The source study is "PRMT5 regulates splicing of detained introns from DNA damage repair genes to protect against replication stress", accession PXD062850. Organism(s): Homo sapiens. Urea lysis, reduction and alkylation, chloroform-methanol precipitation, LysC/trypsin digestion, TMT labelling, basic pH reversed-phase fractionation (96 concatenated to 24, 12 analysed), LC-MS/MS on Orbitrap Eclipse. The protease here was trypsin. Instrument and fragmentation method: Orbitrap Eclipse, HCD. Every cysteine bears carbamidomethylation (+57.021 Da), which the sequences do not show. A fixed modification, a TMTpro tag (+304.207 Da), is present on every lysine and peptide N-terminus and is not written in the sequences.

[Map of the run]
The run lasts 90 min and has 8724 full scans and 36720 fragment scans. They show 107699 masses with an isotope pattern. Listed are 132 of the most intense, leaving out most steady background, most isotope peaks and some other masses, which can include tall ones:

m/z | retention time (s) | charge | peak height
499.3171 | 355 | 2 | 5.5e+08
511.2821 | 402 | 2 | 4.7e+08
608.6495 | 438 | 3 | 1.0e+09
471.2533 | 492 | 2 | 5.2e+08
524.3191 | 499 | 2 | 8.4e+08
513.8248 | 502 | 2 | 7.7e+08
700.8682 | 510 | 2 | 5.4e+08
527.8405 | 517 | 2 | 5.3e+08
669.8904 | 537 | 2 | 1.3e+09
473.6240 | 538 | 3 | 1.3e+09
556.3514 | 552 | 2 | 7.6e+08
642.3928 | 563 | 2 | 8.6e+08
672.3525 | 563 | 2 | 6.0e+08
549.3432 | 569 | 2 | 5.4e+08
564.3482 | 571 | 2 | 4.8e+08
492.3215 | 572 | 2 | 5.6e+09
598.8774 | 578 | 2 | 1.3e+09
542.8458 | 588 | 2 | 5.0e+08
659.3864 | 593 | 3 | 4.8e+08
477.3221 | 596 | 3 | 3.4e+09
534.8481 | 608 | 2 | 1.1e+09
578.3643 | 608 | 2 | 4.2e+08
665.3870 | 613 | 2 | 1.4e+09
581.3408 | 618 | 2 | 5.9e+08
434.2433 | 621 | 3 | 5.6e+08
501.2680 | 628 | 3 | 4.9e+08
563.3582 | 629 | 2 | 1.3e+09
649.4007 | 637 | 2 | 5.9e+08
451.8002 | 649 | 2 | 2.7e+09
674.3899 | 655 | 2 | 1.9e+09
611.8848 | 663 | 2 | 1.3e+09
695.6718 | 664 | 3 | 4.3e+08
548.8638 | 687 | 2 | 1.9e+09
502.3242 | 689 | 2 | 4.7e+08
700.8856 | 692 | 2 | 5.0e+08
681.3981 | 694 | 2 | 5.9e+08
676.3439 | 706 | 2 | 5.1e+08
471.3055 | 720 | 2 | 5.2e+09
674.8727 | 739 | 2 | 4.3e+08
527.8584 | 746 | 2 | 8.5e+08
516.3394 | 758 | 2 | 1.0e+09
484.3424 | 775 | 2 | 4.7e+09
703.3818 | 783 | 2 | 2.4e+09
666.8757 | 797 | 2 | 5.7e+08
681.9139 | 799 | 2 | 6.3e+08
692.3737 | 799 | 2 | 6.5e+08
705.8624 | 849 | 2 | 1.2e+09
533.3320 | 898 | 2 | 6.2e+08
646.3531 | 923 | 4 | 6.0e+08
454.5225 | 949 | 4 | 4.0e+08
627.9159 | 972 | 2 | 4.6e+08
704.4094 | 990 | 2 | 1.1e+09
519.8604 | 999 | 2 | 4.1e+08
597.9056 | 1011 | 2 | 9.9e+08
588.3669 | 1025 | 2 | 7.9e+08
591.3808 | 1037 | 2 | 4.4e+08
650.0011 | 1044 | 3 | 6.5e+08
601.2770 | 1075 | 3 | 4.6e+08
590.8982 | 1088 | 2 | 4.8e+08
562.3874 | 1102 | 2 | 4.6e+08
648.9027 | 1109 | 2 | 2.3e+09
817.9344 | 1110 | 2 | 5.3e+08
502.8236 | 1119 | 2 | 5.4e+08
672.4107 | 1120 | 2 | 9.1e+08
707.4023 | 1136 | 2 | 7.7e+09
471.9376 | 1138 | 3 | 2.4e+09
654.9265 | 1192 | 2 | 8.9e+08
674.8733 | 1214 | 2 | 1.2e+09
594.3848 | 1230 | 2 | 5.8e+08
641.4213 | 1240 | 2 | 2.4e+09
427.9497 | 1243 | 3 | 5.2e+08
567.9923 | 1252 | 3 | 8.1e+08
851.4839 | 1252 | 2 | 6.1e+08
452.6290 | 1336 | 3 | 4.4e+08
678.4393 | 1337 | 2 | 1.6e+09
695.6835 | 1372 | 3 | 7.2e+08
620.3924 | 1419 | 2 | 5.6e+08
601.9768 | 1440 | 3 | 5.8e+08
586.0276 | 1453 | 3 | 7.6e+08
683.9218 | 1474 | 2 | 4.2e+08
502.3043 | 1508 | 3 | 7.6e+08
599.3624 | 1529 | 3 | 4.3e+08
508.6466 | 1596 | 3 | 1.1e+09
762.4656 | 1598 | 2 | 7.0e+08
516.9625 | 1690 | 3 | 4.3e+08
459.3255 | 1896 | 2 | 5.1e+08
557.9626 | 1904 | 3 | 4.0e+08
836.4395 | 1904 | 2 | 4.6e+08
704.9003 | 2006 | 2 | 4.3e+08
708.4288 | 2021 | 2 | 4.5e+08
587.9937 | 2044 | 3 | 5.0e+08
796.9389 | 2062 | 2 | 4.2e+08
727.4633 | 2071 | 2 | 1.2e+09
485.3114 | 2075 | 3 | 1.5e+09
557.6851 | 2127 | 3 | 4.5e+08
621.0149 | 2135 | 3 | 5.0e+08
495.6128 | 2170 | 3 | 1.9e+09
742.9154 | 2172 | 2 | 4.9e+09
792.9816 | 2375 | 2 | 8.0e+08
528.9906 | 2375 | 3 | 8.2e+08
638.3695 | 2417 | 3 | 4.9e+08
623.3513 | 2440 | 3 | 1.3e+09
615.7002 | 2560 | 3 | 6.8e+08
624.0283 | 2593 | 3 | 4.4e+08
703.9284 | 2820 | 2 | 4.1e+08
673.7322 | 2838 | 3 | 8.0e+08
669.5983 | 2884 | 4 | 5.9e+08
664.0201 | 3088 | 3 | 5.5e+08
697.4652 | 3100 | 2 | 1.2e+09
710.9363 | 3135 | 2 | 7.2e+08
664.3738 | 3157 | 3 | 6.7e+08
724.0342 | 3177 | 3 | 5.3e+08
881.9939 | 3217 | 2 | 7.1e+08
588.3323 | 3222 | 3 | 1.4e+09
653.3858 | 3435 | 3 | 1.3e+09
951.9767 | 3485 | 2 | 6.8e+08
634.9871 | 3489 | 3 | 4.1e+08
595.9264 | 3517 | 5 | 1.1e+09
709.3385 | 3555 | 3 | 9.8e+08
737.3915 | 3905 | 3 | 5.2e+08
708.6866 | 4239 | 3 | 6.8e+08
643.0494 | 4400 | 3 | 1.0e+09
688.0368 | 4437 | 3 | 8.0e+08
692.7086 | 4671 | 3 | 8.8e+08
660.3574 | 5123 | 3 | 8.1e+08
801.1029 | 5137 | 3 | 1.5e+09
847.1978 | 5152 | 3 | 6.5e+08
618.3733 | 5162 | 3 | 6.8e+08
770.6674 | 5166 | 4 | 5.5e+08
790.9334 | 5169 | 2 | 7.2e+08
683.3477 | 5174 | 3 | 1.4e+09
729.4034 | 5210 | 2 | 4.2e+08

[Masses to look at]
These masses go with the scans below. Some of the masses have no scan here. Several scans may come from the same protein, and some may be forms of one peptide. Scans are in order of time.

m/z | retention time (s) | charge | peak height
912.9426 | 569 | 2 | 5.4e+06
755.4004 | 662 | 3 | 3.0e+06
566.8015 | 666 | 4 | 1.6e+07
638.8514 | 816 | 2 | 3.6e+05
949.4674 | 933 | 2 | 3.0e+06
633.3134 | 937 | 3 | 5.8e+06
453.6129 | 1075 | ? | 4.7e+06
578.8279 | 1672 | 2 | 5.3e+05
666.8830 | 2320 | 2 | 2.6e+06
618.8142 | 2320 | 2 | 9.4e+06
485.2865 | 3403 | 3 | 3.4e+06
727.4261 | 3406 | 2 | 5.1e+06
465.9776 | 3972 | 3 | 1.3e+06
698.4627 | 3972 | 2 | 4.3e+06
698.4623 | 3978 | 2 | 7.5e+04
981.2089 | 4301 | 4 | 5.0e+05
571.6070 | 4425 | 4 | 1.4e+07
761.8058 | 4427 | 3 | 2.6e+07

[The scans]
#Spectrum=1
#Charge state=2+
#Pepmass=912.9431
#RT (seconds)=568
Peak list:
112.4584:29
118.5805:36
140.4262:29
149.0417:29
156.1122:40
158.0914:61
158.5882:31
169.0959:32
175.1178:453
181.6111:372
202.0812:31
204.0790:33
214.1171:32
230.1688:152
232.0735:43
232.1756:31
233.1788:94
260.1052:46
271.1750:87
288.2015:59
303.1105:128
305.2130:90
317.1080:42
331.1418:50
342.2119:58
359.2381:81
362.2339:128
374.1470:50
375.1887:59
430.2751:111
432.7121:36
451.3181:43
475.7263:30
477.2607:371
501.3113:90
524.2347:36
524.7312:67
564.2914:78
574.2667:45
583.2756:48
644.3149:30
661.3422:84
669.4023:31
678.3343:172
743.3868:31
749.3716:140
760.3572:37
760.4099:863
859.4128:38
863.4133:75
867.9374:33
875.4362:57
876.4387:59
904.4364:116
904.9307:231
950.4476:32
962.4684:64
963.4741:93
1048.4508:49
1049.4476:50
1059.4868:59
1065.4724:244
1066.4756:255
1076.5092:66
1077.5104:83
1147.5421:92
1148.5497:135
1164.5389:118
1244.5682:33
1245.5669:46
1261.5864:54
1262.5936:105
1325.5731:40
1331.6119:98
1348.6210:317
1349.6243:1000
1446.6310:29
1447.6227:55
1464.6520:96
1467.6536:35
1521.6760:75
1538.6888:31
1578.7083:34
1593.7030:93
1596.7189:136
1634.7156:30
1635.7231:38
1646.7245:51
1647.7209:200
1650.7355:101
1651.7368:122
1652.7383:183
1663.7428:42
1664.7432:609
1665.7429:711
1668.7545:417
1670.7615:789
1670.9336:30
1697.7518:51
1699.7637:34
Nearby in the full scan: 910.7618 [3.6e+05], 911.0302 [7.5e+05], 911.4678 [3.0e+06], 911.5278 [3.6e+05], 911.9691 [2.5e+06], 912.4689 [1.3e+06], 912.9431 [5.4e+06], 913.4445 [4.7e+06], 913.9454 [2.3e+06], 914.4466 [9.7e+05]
Candidates, best first:
- GDSNANSDVCAAALR, confident
From: Proline-, glutamic acid- and leucine-rich protein 1 (PELP1, Q8IZL8)
Assigned peaks: 760.4099: y7, 175.1178: y1, 477.2607: b2, 1348.6210: y13, 1066.4756: b8 13C, 1065.4724: b8, 678.3343: b4, 749.3716: b5, 303.1105: int. CAA, 362.2339: b1, 1164.5389: b9, 430.2751: y4, 1147.5421: y11, 501.3113: y5, 305.2130: intact tag, 271.1750: y2-NH3, 661.3422: y6, 1077.5104: y10 13C, 359.2381: y3, 564.2914: b3, 863.4133: b6, 1076.5092: y10, 962.4684: y9, 158.0914: y1-NH3, 1059.4868: y10-NH3, 288.2015: y2, 876.4387: y8 13C, 342.2119: y3-NH3, 875.4362: y8, 1261.5864: y12, 1049.4476: b8-NH3 13C, 331.1418: int. VCA, 374.1470: int. CAAA, 1048.4508: b8-NH3, 1245.5669: y12-NH3 13C, 317.1080: int. DSN, 1244.5682: y12-NH3, 214.1171: int. AAA, 950.4476: b7, 743.3868: y7-NH3, 644.3149: y6-NH3, 1446.6310: y14-NH3

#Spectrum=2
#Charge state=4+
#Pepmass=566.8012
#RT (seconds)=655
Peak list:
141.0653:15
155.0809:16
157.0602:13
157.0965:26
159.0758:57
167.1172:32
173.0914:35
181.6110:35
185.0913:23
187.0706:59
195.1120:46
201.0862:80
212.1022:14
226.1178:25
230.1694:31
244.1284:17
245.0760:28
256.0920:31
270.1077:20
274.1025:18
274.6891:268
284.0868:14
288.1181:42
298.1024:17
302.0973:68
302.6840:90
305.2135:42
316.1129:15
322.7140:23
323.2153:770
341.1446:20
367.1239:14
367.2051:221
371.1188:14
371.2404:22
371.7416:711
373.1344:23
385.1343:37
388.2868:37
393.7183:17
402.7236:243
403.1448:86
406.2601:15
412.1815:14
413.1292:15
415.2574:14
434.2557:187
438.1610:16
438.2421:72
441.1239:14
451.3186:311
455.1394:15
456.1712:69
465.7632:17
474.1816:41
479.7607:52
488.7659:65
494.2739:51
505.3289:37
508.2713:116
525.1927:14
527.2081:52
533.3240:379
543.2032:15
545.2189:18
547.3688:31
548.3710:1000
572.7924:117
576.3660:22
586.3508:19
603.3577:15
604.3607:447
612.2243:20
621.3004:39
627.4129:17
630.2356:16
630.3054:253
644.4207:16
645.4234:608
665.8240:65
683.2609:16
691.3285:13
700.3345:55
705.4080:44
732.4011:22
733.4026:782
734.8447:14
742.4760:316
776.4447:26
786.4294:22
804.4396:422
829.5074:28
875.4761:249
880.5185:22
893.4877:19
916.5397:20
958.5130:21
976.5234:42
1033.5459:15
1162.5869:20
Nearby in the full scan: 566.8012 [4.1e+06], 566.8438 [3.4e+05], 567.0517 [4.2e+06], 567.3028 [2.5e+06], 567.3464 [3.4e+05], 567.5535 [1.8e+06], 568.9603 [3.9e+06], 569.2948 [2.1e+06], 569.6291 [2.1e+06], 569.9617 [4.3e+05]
Candidates, best first:
- EVAEAATGEDASSPPPK, confident
From: Synaptic vesicle membrane protein VAT-1 homolog (VAT1, Q99536)
Assigned peaks: 548.3710: y2, 733.4026: b4, 323.2153: y3++, 371.7416: y4++, 645.4234: y3, 604.3607: b3, 804.4396: b5, 533.3240: b2, 742.4760: y4, 451.3186: y1, 274.6891: y2++, 875.4761: b6, 434.2557: b1, 403.1448: int. TGED, 201.0862: int. AE, 302.0973: int. GED, 187.0706: int. GE, 159.0758: int. TG, 195.1120: int. PP, 705.4080: a4, 288.1181: int. TGE, 305.2135: intact tag, 976.5234: b7, 505.3289: a2, 173.0914: int. AT, 167.1172: int. PP-CO, 256.0920: int. DAS-H2O, 829.5074: y5, 245.0760: int. ED, 776.4447: a5, 157.0965: int. SP-CO, 226.1178: int. AAT-H2O, 373.1344: int. GEDA, 185.0913: int. SP, 576.3660: a3, 786.4294: b5-H2O, 958.5130: b7-H2O, 1162.5869: b9, 270.1077: int. TGE-H2O, 916.5397: y6, 586.3508: b3-H2O, 274.1025: int. DAS, 298.1024: int. EDA-H2O, 627.4129: y3-H2O, 244.1284: int. AAT, 155.0809: int. AT-H2O, 1033.5459: b8, 406.2601: a1, 316.1129: int. EDA, 141.0653: int. TG-H2O, 284.0868: int. GED-H2O, 415.2574: y5++

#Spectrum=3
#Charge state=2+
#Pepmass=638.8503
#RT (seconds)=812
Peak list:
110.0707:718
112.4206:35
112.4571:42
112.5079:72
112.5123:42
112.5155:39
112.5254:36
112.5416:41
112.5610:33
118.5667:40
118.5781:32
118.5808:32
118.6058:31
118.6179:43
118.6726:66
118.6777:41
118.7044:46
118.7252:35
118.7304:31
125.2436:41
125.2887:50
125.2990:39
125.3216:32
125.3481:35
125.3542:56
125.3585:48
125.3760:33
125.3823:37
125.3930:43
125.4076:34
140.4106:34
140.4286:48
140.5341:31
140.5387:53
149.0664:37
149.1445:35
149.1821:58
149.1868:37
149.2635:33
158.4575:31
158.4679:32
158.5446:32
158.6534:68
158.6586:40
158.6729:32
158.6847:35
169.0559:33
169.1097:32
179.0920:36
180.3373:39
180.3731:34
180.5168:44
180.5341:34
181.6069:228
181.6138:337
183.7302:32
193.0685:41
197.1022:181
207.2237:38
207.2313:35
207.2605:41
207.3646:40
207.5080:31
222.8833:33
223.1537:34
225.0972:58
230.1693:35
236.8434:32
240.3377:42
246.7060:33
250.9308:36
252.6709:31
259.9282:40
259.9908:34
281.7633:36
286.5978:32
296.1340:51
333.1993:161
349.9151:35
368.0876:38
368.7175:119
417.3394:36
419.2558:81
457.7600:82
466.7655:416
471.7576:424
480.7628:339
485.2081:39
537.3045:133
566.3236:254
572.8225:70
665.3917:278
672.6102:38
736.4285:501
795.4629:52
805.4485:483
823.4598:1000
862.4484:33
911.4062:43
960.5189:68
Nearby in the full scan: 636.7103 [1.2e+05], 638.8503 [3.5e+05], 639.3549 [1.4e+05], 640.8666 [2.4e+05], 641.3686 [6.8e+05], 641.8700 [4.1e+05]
Candidates, best first:
- NFVASHIAN, confident
From: Apolipoprotein B-100 (APOB, P04114)
Assigned peaks: 823.4598: b5, 110.0707: imm. H, 736.4285: b4, 805.4485: b5-H2O, 471.7576: b6-H2O++, 480.7628: b6++, 665.3917: b3, 566.3236: b2, 197.1022: int. SH-CO, 537.3045: b7++, 419.2558: b1, 572.8225: b8++, 960.5189: b6, 225.0972: int. SH, 795.4629: a5, 296.1340: int. ASH

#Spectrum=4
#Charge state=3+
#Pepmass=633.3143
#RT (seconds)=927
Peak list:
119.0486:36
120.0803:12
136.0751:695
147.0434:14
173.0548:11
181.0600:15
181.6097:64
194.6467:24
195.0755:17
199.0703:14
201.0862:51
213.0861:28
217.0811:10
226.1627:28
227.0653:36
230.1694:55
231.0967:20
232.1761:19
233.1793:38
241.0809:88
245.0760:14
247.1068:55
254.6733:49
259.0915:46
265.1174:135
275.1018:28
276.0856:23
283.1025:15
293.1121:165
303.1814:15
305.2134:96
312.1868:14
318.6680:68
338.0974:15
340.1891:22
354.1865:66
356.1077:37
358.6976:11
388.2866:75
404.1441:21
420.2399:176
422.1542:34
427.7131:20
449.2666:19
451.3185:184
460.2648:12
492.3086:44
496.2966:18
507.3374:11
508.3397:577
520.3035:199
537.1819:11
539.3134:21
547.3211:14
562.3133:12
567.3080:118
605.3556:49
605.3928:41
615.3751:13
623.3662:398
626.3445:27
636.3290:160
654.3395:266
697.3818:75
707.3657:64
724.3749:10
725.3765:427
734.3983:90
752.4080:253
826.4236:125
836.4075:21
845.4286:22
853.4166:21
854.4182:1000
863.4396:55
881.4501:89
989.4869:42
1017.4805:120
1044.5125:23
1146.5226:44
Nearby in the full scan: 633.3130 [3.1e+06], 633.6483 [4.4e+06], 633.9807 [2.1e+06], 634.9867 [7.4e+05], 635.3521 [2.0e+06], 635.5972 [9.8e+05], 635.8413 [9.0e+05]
Candidates, best first:
- DFSAEYEEDGK, confident
From: Apolipoprotein B-100 (APOB, P04114)
Assigned peaks: 854.4182: b5, 136.0751: imm. Y, 508.3397: y2, 725.3765: b4, 623.3662: y3, 654.3395: b3, 752.4080: y4, 451.3185: y1, 420.2399: b1, 293.1121: int. EY, 636.3290: b3-H2O, 265.1174: int. EY-CO, 826.4236: a5, 1017.4805: b6, 567.3080: b2, 305.2134: intact tag, 734.3983: y4-H2O, 881.4501: y5, 241.0809: int. EE-H2O, 697.3818: a4, 707.3657: b4-H2O, 863.4396: y5-H2O, 201.0862: int. AE, 254.6733: y2++, 605.3556: y3-H2O, 259.0915: int. EE, 1146.5226: b7, 989.4869: a6, 227.0653: int. ED-H2O, 422.1542: int. EYE, 275.1018: int. EY-H2O, 226.1627: y1++, 626.3445: a3, 1044.5125: y6, 539.3134: a2, 836.4075: b5-H2O, 404.1441: int. EYE-H2O, 231.0967: int. EE-CO, 303.1814: y3-H2O++, 245.0760: int. ED, 312.1868: y3++, 120.0803: imm. F, 537.1819: int. YEED, 173.0548: int. DG, 217.0811: int. ED-CO

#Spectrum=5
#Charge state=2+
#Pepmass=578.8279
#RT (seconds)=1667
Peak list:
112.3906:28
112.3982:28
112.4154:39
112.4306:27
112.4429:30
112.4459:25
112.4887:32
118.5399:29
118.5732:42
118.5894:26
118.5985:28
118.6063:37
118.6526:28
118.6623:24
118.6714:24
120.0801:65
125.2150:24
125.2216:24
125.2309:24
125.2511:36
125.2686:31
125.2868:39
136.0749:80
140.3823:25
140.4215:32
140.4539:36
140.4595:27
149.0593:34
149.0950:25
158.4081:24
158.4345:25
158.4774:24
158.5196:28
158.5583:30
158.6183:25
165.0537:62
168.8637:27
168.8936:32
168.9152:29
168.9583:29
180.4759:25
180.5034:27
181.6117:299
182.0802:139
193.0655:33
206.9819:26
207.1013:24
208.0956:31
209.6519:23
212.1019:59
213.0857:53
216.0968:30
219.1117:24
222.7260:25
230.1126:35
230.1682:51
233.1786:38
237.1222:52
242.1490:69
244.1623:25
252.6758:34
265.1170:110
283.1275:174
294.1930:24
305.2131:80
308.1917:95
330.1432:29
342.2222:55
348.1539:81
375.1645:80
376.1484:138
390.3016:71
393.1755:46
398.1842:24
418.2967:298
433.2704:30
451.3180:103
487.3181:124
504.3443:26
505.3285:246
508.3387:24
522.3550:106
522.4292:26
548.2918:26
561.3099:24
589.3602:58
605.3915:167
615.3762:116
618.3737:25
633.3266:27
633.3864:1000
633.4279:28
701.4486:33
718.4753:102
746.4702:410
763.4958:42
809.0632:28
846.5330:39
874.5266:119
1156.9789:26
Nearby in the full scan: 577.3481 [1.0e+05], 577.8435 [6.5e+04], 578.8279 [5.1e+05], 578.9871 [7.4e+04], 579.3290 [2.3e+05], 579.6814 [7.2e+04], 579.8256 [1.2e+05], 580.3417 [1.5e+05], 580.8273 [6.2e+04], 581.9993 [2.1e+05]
Candidates, best first:
- LSQLQTY, confident
From: Apolipoprotein B-100 (APOB, P04114)
Assigned peaks: 633.3864: b3, 746.4702: b4, 418.2967: b1, 505.3285: b2, 283.1275: y2, 605.3915: a3, 182.0802: y1, 487.3181: b2-H2O, 874.5266: b5, 615.3762: b3-H2O, 265.1170: y2-H2O, 718.4753: a4, 136.0749: imm. Y, 305.2131: intact tag, 390.3016: a1, 242.1490: int. QL, 212.1019: int. QT-H2O, 393.1755: y3-H2O, 846.5330: a5, 230.1126: int. QT, 216.0968: int. SQ

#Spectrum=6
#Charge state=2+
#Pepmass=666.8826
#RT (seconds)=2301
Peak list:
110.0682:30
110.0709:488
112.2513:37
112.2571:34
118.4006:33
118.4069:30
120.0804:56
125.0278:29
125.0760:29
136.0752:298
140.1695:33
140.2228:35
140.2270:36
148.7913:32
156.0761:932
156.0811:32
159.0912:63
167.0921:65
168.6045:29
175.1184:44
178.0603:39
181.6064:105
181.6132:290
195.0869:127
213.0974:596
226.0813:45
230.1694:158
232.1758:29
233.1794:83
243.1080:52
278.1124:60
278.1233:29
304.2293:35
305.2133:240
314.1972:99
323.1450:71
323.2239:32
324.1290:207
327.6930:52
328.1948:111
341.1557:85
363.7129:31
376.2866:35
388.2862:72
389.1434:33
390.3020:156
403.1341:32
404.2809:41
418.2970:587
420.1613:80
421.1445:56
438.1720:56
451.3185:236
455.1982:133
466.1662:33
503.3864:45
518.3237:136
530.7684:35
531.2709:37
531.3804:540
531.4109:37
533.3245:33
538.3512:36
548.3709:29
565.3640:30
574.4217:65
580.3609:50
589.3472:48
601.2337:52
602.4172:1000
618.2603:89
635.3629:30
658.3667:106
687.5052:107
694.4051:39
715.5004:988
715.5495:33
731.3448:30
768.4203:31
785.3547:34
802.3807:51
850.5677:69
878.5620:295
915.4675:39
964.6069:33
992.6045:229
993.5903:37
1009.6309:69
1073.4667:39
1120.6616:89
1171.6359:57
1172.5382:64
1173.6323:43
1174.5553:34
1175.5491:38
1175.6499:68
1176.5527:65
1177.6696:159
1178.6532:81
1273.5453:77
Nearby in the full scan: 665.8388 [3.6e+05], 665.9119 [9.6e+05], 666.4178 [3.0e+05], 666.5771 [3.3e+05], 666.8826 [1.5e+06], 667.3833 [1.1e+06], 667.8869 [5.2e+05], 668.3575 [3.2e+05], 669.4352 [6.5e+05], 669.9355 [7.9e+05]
Candidates, best first:
- LLALYNQGH, confident
From: Synaptic vesicle membrane protein VAT-1 homolog (VAT1, Q99536)
Assigned peaks: 602.4172: b3, 715.5004: b4, 156.0761: y1, 213.0974: y2, 418.2970: b1, 531.3804: b2, 110.0709: imm. H, 136.0752: imm. Y, 878.5620: b5, 305.2133: intact tag, 992.6045: b6, 324.1290: y3-NH3, 390.3020: a1, 455.1982: y4, 195.0869: y2-H2O, 687.5052: a4, 658.3667: precursor-NH3++, 618.2603: y5, 1120.6616: b7, 341.1557: y3, 323.1450: y3-H2O, 850.5677: a5, 574.4217: a3, 278.1124: int. YN, 438.1720: y4-NH3, 601.2337: y5-NH3, 243.1080: int. NQ, 802.3807: y7, 503.3864: a2, 915.4675: y8, 785.3547: y7-NH3, 964.6069: a6, 731.3448: y6

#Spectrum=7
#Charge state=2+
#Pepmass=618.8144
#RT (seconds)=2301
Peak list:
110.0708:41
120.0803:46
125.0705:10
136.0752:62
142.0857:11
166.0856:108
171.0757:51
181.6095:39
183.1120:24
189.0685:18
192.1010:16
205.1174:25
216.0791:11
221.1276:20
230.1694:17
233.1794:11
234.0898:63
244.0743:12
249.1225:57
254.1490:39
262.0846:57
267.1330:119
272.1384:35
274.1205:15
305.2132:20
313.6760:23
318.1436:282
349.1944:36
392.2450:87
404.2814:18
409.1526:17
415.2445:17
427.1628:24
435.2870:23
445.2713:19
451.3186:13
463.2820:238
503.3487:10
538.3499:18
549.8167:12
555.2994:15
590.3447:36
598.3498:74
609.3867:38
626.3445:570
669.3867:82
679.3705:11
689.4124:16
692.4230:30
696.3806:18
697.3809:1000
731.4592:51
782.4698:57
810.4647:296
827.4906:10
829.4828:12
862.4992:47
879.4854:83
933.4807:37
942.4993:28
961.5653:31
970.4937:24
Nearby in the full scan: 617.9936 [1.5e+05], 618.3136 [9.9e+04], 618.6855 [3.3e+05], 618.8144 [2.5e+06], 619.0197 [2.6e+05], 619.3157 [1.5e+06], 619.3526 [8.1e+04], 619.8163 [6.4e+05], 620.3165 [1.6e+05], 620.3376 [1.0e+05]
Candidates, best first:
- SAYALCTF, confident
From: Inosine triphosphate pyrophosphatase (ITPA, Q9BY32)
Assigned peaks: 697.3809: b4, 626.3445: b3, 810.4647: b5, 463.2820: b2, 267.1330: y2, 166.0856: y1, 392.2450: b1, 669.3867: a4, 598.3498: a3, 234.0898: int. CT-CO, 136.0752: imm. Y, 782.4698: a5, 262.0846: int. CT, 249.1225: y2-H2O, 120.0803: imm. F, 942.4993: a6, 970.4937: b6, 427.1628: y3, 435.2870: a2, 305.2132: intact tag, 445.2713: b2-H2O, 409.1526: y3-H2O, 274.1205: int. LC, 244.0743: int. CT-H2O, 679.3705: b4-H2O

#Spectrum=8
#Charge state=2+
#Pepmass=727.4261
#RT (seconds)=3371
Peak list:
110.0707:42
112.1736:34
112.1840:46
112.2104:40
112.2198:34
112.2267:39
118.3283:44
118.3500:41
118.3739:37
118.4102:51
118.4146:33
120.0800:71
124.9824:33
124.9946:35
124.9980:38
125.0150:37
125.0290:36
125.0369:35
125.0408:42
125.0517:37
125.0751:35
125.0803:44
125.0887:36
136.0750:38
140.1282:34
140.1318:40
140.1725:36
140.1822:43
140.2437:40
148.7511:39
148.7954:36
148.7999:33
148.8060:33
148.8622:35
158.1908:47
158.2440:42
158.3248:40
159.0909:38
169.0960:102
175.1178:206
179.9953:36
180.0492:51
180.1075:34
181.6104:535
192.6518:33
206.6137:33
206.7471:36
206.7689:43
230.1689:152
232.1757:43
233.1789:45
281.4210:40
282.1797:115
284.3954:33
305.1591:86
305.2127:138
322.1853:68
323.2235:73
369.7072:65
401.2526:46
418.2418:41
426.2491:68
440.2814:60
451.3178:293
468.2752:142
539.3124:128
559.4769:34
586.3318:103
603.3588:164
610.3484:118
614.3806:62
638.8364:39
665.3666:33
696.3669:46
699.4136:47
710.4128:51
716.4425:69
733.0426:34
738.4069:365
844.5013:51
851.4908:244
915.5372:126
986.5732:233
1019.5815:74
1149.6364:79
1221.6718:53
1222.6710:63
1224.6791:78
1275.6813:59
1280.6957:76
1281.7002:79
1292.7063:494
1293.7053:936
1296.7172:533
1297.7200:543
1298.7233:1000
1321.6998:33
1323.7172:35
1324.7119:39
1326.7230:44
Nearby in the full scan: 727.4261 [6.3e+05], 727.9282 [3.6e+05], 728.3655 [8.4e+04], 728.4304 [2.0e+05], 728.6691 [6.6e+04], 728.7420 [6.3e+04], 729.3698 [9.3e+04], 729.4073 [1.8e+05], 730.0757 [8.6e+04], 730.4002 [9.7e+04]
Candidates, best first:
- YAAQLPALFR, confident
From: Proline-, glutamic acid- and leucine-rich protein 1 (PELP1, Q8IZL8)
Assigned peaks: 738.4069: b4, 851.4908: b5, 986.5732: y9, 175.1178: y1, 603.3588: y5, 468.2752: b1, 305.2127: intact tag, 539.3124: b2, 915.5372: y8, 610.3484: b3, 282.1797: int. LPA, 586.3318: y5-NH3, 305.1591: y2-NH3, 1019.5815: b7, 120.0800: imm. F, 716.4425: y6, 322.1853: y2, 440.2814: a1, 710.4128: a4, 844.5013: y7, 699.4136: y6-NH3, 418.2418: y3-NH3, 136.0750: imm. Y

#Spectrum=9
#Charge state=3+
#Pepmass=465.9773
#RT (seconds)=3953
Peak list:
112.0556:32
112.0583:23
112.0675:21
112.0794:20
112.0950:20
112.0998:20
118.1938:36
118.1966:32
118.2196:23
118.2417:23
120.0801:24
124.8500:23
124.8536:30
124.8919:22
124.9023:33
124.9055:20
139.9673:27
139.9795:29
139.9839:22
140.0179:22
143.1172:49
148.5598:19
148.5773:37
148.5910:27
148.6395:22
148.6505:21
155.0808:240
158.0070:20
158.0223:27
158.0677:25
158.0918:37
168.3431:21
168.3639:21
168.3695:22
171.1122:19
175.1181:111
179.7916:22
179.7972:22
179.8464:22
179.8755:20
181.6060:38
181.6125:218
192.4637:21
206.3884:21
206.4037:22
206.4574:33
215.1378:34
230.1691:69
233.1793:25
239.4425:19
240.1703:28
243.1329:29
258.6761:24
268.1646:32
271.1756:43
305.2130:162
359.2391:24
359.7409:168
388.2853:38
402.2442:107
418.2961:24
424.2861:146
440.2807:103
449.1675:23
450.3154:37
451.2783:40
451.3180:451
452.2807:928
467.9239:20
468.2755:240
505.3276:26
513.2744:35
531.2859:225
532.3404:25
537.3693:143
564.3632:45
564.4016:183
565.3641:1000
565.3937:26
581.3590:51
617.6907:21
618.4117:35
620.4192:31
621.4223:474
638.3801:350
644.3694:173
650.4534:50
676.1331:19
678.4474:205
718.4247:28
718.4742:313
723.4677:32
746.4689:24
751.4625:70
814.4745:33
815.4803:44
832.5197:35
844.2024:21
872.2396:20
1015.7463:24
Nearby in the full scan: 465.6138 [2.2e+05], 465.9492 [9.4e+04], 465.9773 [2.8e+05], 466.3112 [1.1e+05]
Candidates, best first:
- FIIPGLK, confident
From: Apolipoprotein B-100 (APOB, P04114)
Assigned peaks: 565.3641: b2, 452.2807: b1, 621.4223: y3, 451.3180: y1, 718.4742: y4, 155.0808: int. PG, 678.4474: b3, 564.4016: y2, 359.7409: y4++, 305.2130: intact tag, 424.2861: a1, 537.3693: a2, 650.4534: a3, 143.1172: int. GL-CO, 832.5197: b5, 268.1646: int. IPG, 120.0801: imm. F, 171.1122: int. GL

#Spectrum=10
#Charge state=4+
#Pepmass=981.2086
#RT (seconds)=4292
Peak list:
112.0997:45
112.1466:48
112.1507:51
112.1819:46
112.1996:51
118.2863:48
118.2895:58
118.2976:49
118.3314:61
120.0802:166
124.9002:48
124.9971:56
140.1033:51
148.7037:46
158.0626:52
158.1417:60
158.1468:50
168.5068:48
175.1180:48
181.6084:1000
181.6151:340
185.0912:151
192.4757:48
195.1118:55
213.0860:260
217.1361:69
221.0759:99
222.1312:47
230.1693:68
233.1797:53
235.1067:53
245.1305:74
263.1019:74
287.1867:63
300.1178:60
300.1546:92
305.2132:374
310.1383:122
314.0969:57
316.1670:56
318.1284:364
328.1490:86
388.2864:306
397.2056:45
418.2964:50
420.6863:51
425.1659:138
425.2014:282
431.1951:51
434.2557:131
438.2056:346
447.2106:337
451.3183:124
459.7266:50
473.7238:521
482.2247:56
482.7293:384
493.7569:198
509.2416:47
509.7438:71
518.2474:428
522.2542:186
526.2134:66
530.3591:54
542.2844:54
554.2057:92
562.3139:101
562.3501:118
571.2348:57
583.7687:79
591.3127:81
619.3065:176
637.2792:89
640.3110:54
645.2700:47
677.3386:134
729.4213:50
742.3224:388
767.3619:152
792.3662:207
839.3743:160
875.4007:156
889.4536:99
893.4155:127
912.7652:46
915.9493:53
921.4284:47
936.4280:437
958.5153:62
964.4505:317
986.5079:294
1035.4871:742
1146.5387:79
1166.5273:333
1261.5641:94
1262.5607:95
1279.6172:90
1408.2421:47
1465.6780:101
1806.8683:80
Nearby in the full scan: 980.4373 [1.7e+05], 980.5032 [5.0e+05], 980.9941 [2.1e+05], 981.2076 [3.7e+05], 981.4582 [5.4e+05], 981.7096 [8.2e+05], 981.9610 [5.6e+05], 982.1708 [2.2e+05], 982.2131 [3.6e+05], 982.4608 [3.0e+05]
Candidates, best first:
- EQDDTAAMLADFIDCPPDDEKPPPPTEPDS, confident
From: Proline-, glutamic acid- and leucine-rich protein 1 (PELP1, Q8IZL8)
Assigned peaks: 1035.4871: b7, 936.4280: y9, 742.3224: y7, 305.2132: intact tag, 318.1284: y3, 1166.5273: b8, 964.4505: b6, 986.5079: int. PPDDEK, 425.2014: int. PPTE, 792.3662: b4, 522.2542: int. PPPTE, 619.3065: int. PPPPTE, 120.0802: imm. F, 839.3743: y8, 875.4007: b5-H2O, 425.1659: int. PPDD, 677.3386: b3, 434.2557: b1, 893.4155: b5, 310.1383: int. PPD, 562.3139: b2, 1465.6780: b11, 889.4536: int. PDDEK, 221.0759: y2, 554.2057: int. PPDDE, 300.1546: int. LAD, 1279.6172: b9, 637.2792: int. PPTEPD, 328.1490: int. PTE, 1806.8683: y14-H2O, 1146.5387: y18-H2O++, 300.1178: y3-H2O, 316.1670: int. AML, 431.1951: int. MLAD, 645.2700: y6

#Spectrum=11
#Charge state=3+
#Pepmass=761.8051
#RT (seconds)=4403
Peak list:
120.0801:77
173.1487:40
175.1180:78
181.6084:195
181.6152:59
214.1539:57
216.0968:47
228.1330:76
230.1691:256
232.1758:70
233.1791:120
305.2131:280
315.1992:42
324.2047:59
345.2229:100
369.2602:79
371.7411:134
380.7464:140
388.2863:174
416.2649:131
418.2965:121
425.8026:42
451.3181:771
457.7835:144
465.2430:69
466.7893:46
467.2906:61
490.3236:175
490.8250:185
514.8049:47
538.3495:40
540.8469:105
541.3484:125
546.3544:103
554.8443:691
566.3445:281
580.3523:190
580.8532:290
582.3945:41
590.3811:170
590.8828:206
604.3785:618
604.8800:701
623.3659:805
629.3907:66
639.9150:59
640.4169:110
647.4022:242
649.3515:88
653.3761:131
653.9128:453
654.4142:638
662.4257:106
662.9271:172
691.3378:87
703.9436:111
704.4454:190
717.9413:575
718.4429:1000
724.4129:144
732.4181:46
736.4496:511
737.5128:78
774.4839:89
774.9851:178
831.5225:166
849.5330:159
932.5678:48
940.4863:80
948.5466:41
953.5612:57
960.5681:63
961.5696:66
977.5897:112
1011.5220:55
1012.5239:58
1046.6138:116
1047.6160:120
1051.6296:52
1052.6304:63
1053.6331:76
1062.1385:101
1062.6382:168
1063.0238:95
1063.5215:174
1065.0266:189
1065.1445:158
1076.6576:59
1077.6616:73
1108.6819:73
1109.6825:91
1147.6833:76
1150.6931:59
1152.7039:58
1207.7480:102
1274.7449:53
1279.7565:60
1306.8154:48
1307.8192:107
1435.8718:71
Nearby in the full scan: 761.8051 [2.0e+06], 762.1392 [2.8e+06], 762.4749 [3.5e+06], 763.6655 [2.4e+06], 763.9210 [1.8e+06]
Candidates, best first:
- KLEEVVQILGDK, confident
From: Inosine triphosphate pyrophosphatase (ITPA, Q9BY32)
Assigned peaks: 718.4429: y4-H2O, 623.3659: y3, 451.3181: y1, 604.8800: b5++ 13C, 554.8443: b4++, 654.4142: b6++ 13C, 604.3785: b5++, 717.9413: b7++, 736.4496: y4, 653.9128: b6++, 566.3445: y2, 305.2131: intact tag, 490.8250: b3++ 13C, 490.3236: b3++, 831.5225: y5-H2O, 849.5330: y5, 416.2649: y5-H2O++, 977.5897: y6, 1207.7480: b5, 1109.6825: b4 13C, 774.4839: b8++, 369.2602: b1++, 737.5128: b1, 228.1330: int. VQ, 1077.6616: y7 13C, 1108.6819: b4, 961.5696: y6-NH3 13C, 960.5681: y6-NH3, 1076.6576: y7, 1306.8154: b6, 425.8026: b2++

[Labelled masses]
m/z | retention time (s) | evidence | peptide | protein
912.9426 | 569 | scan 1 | GDSNANSDVCAAALR | PELP1
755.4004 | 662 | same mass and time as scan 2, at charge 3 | EVAEAATGEDASSPPPK | VAT1
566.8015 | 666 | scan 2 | EVAEAATGEDASSPPPK | VAT1
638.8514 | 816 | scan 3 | NFVASHIAN | APOB
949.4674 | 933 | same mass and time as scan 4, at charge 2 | DFSAEYEEDGK | APOB
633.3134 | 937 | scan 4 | DFSAEYEEDGK | APOB
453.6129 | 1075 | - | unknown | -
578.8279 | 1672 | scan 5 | LSQLQTY | APOB
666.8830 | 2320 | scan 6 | LLALYNQGH | VAT1
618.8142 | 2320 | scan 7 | SAYALCTF | ITPA
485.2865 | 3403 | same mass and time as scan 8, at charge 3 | YAAQLPALFR | PELP1
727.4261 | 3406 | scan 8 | YAAQLPALFR | PELP1
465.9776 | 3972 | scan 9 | FIIPGLK | APOB
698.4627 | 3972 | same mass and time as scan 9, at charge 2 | FIIPGLK | APOB
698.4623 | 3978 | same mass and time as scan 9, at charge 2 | FIIPGLK | APOB
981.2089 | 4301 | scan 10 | EQDDTAAMLADFIDCPPDDEKPPPPTEPDS | PELP1
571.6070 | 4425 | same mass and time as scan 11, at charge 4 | KLEEVVQILGDK | ITPA
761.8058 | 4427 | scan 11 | KLEEVVQILGDK | ITPA

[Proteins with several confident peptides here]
- Scans 1, 8 and 10: 3 peptides of Proline-, glutamic acid- and leucine-rich protein 1 (PELP1, Q8IZL8). These scans cover residues 161-170, 513-527 and 1101-1130 of its 1130 residues.
- Scans 2 and 6: 2 peptides of Synaptic vesicle membrane protein VAT-1 homolog (VAT1, Q99536). These scans cover residues 6-22 and 345-353 of its 393 residues.
- Scans 3, 4, 5 and 9: 4 peptides of Apolipoprotein B-100 (APOB, P04114). These scans cover residues 591-599, 2171-2177, 3730-3736 and 3953-3963 of its 4563 residues.
- Scans 7 and 11: 2 peptides of Inosine triphosphate pyrophosphatase (ITPA, Q9BY32). These scans cover residues 19-30 and 111-118 of its 194 residues.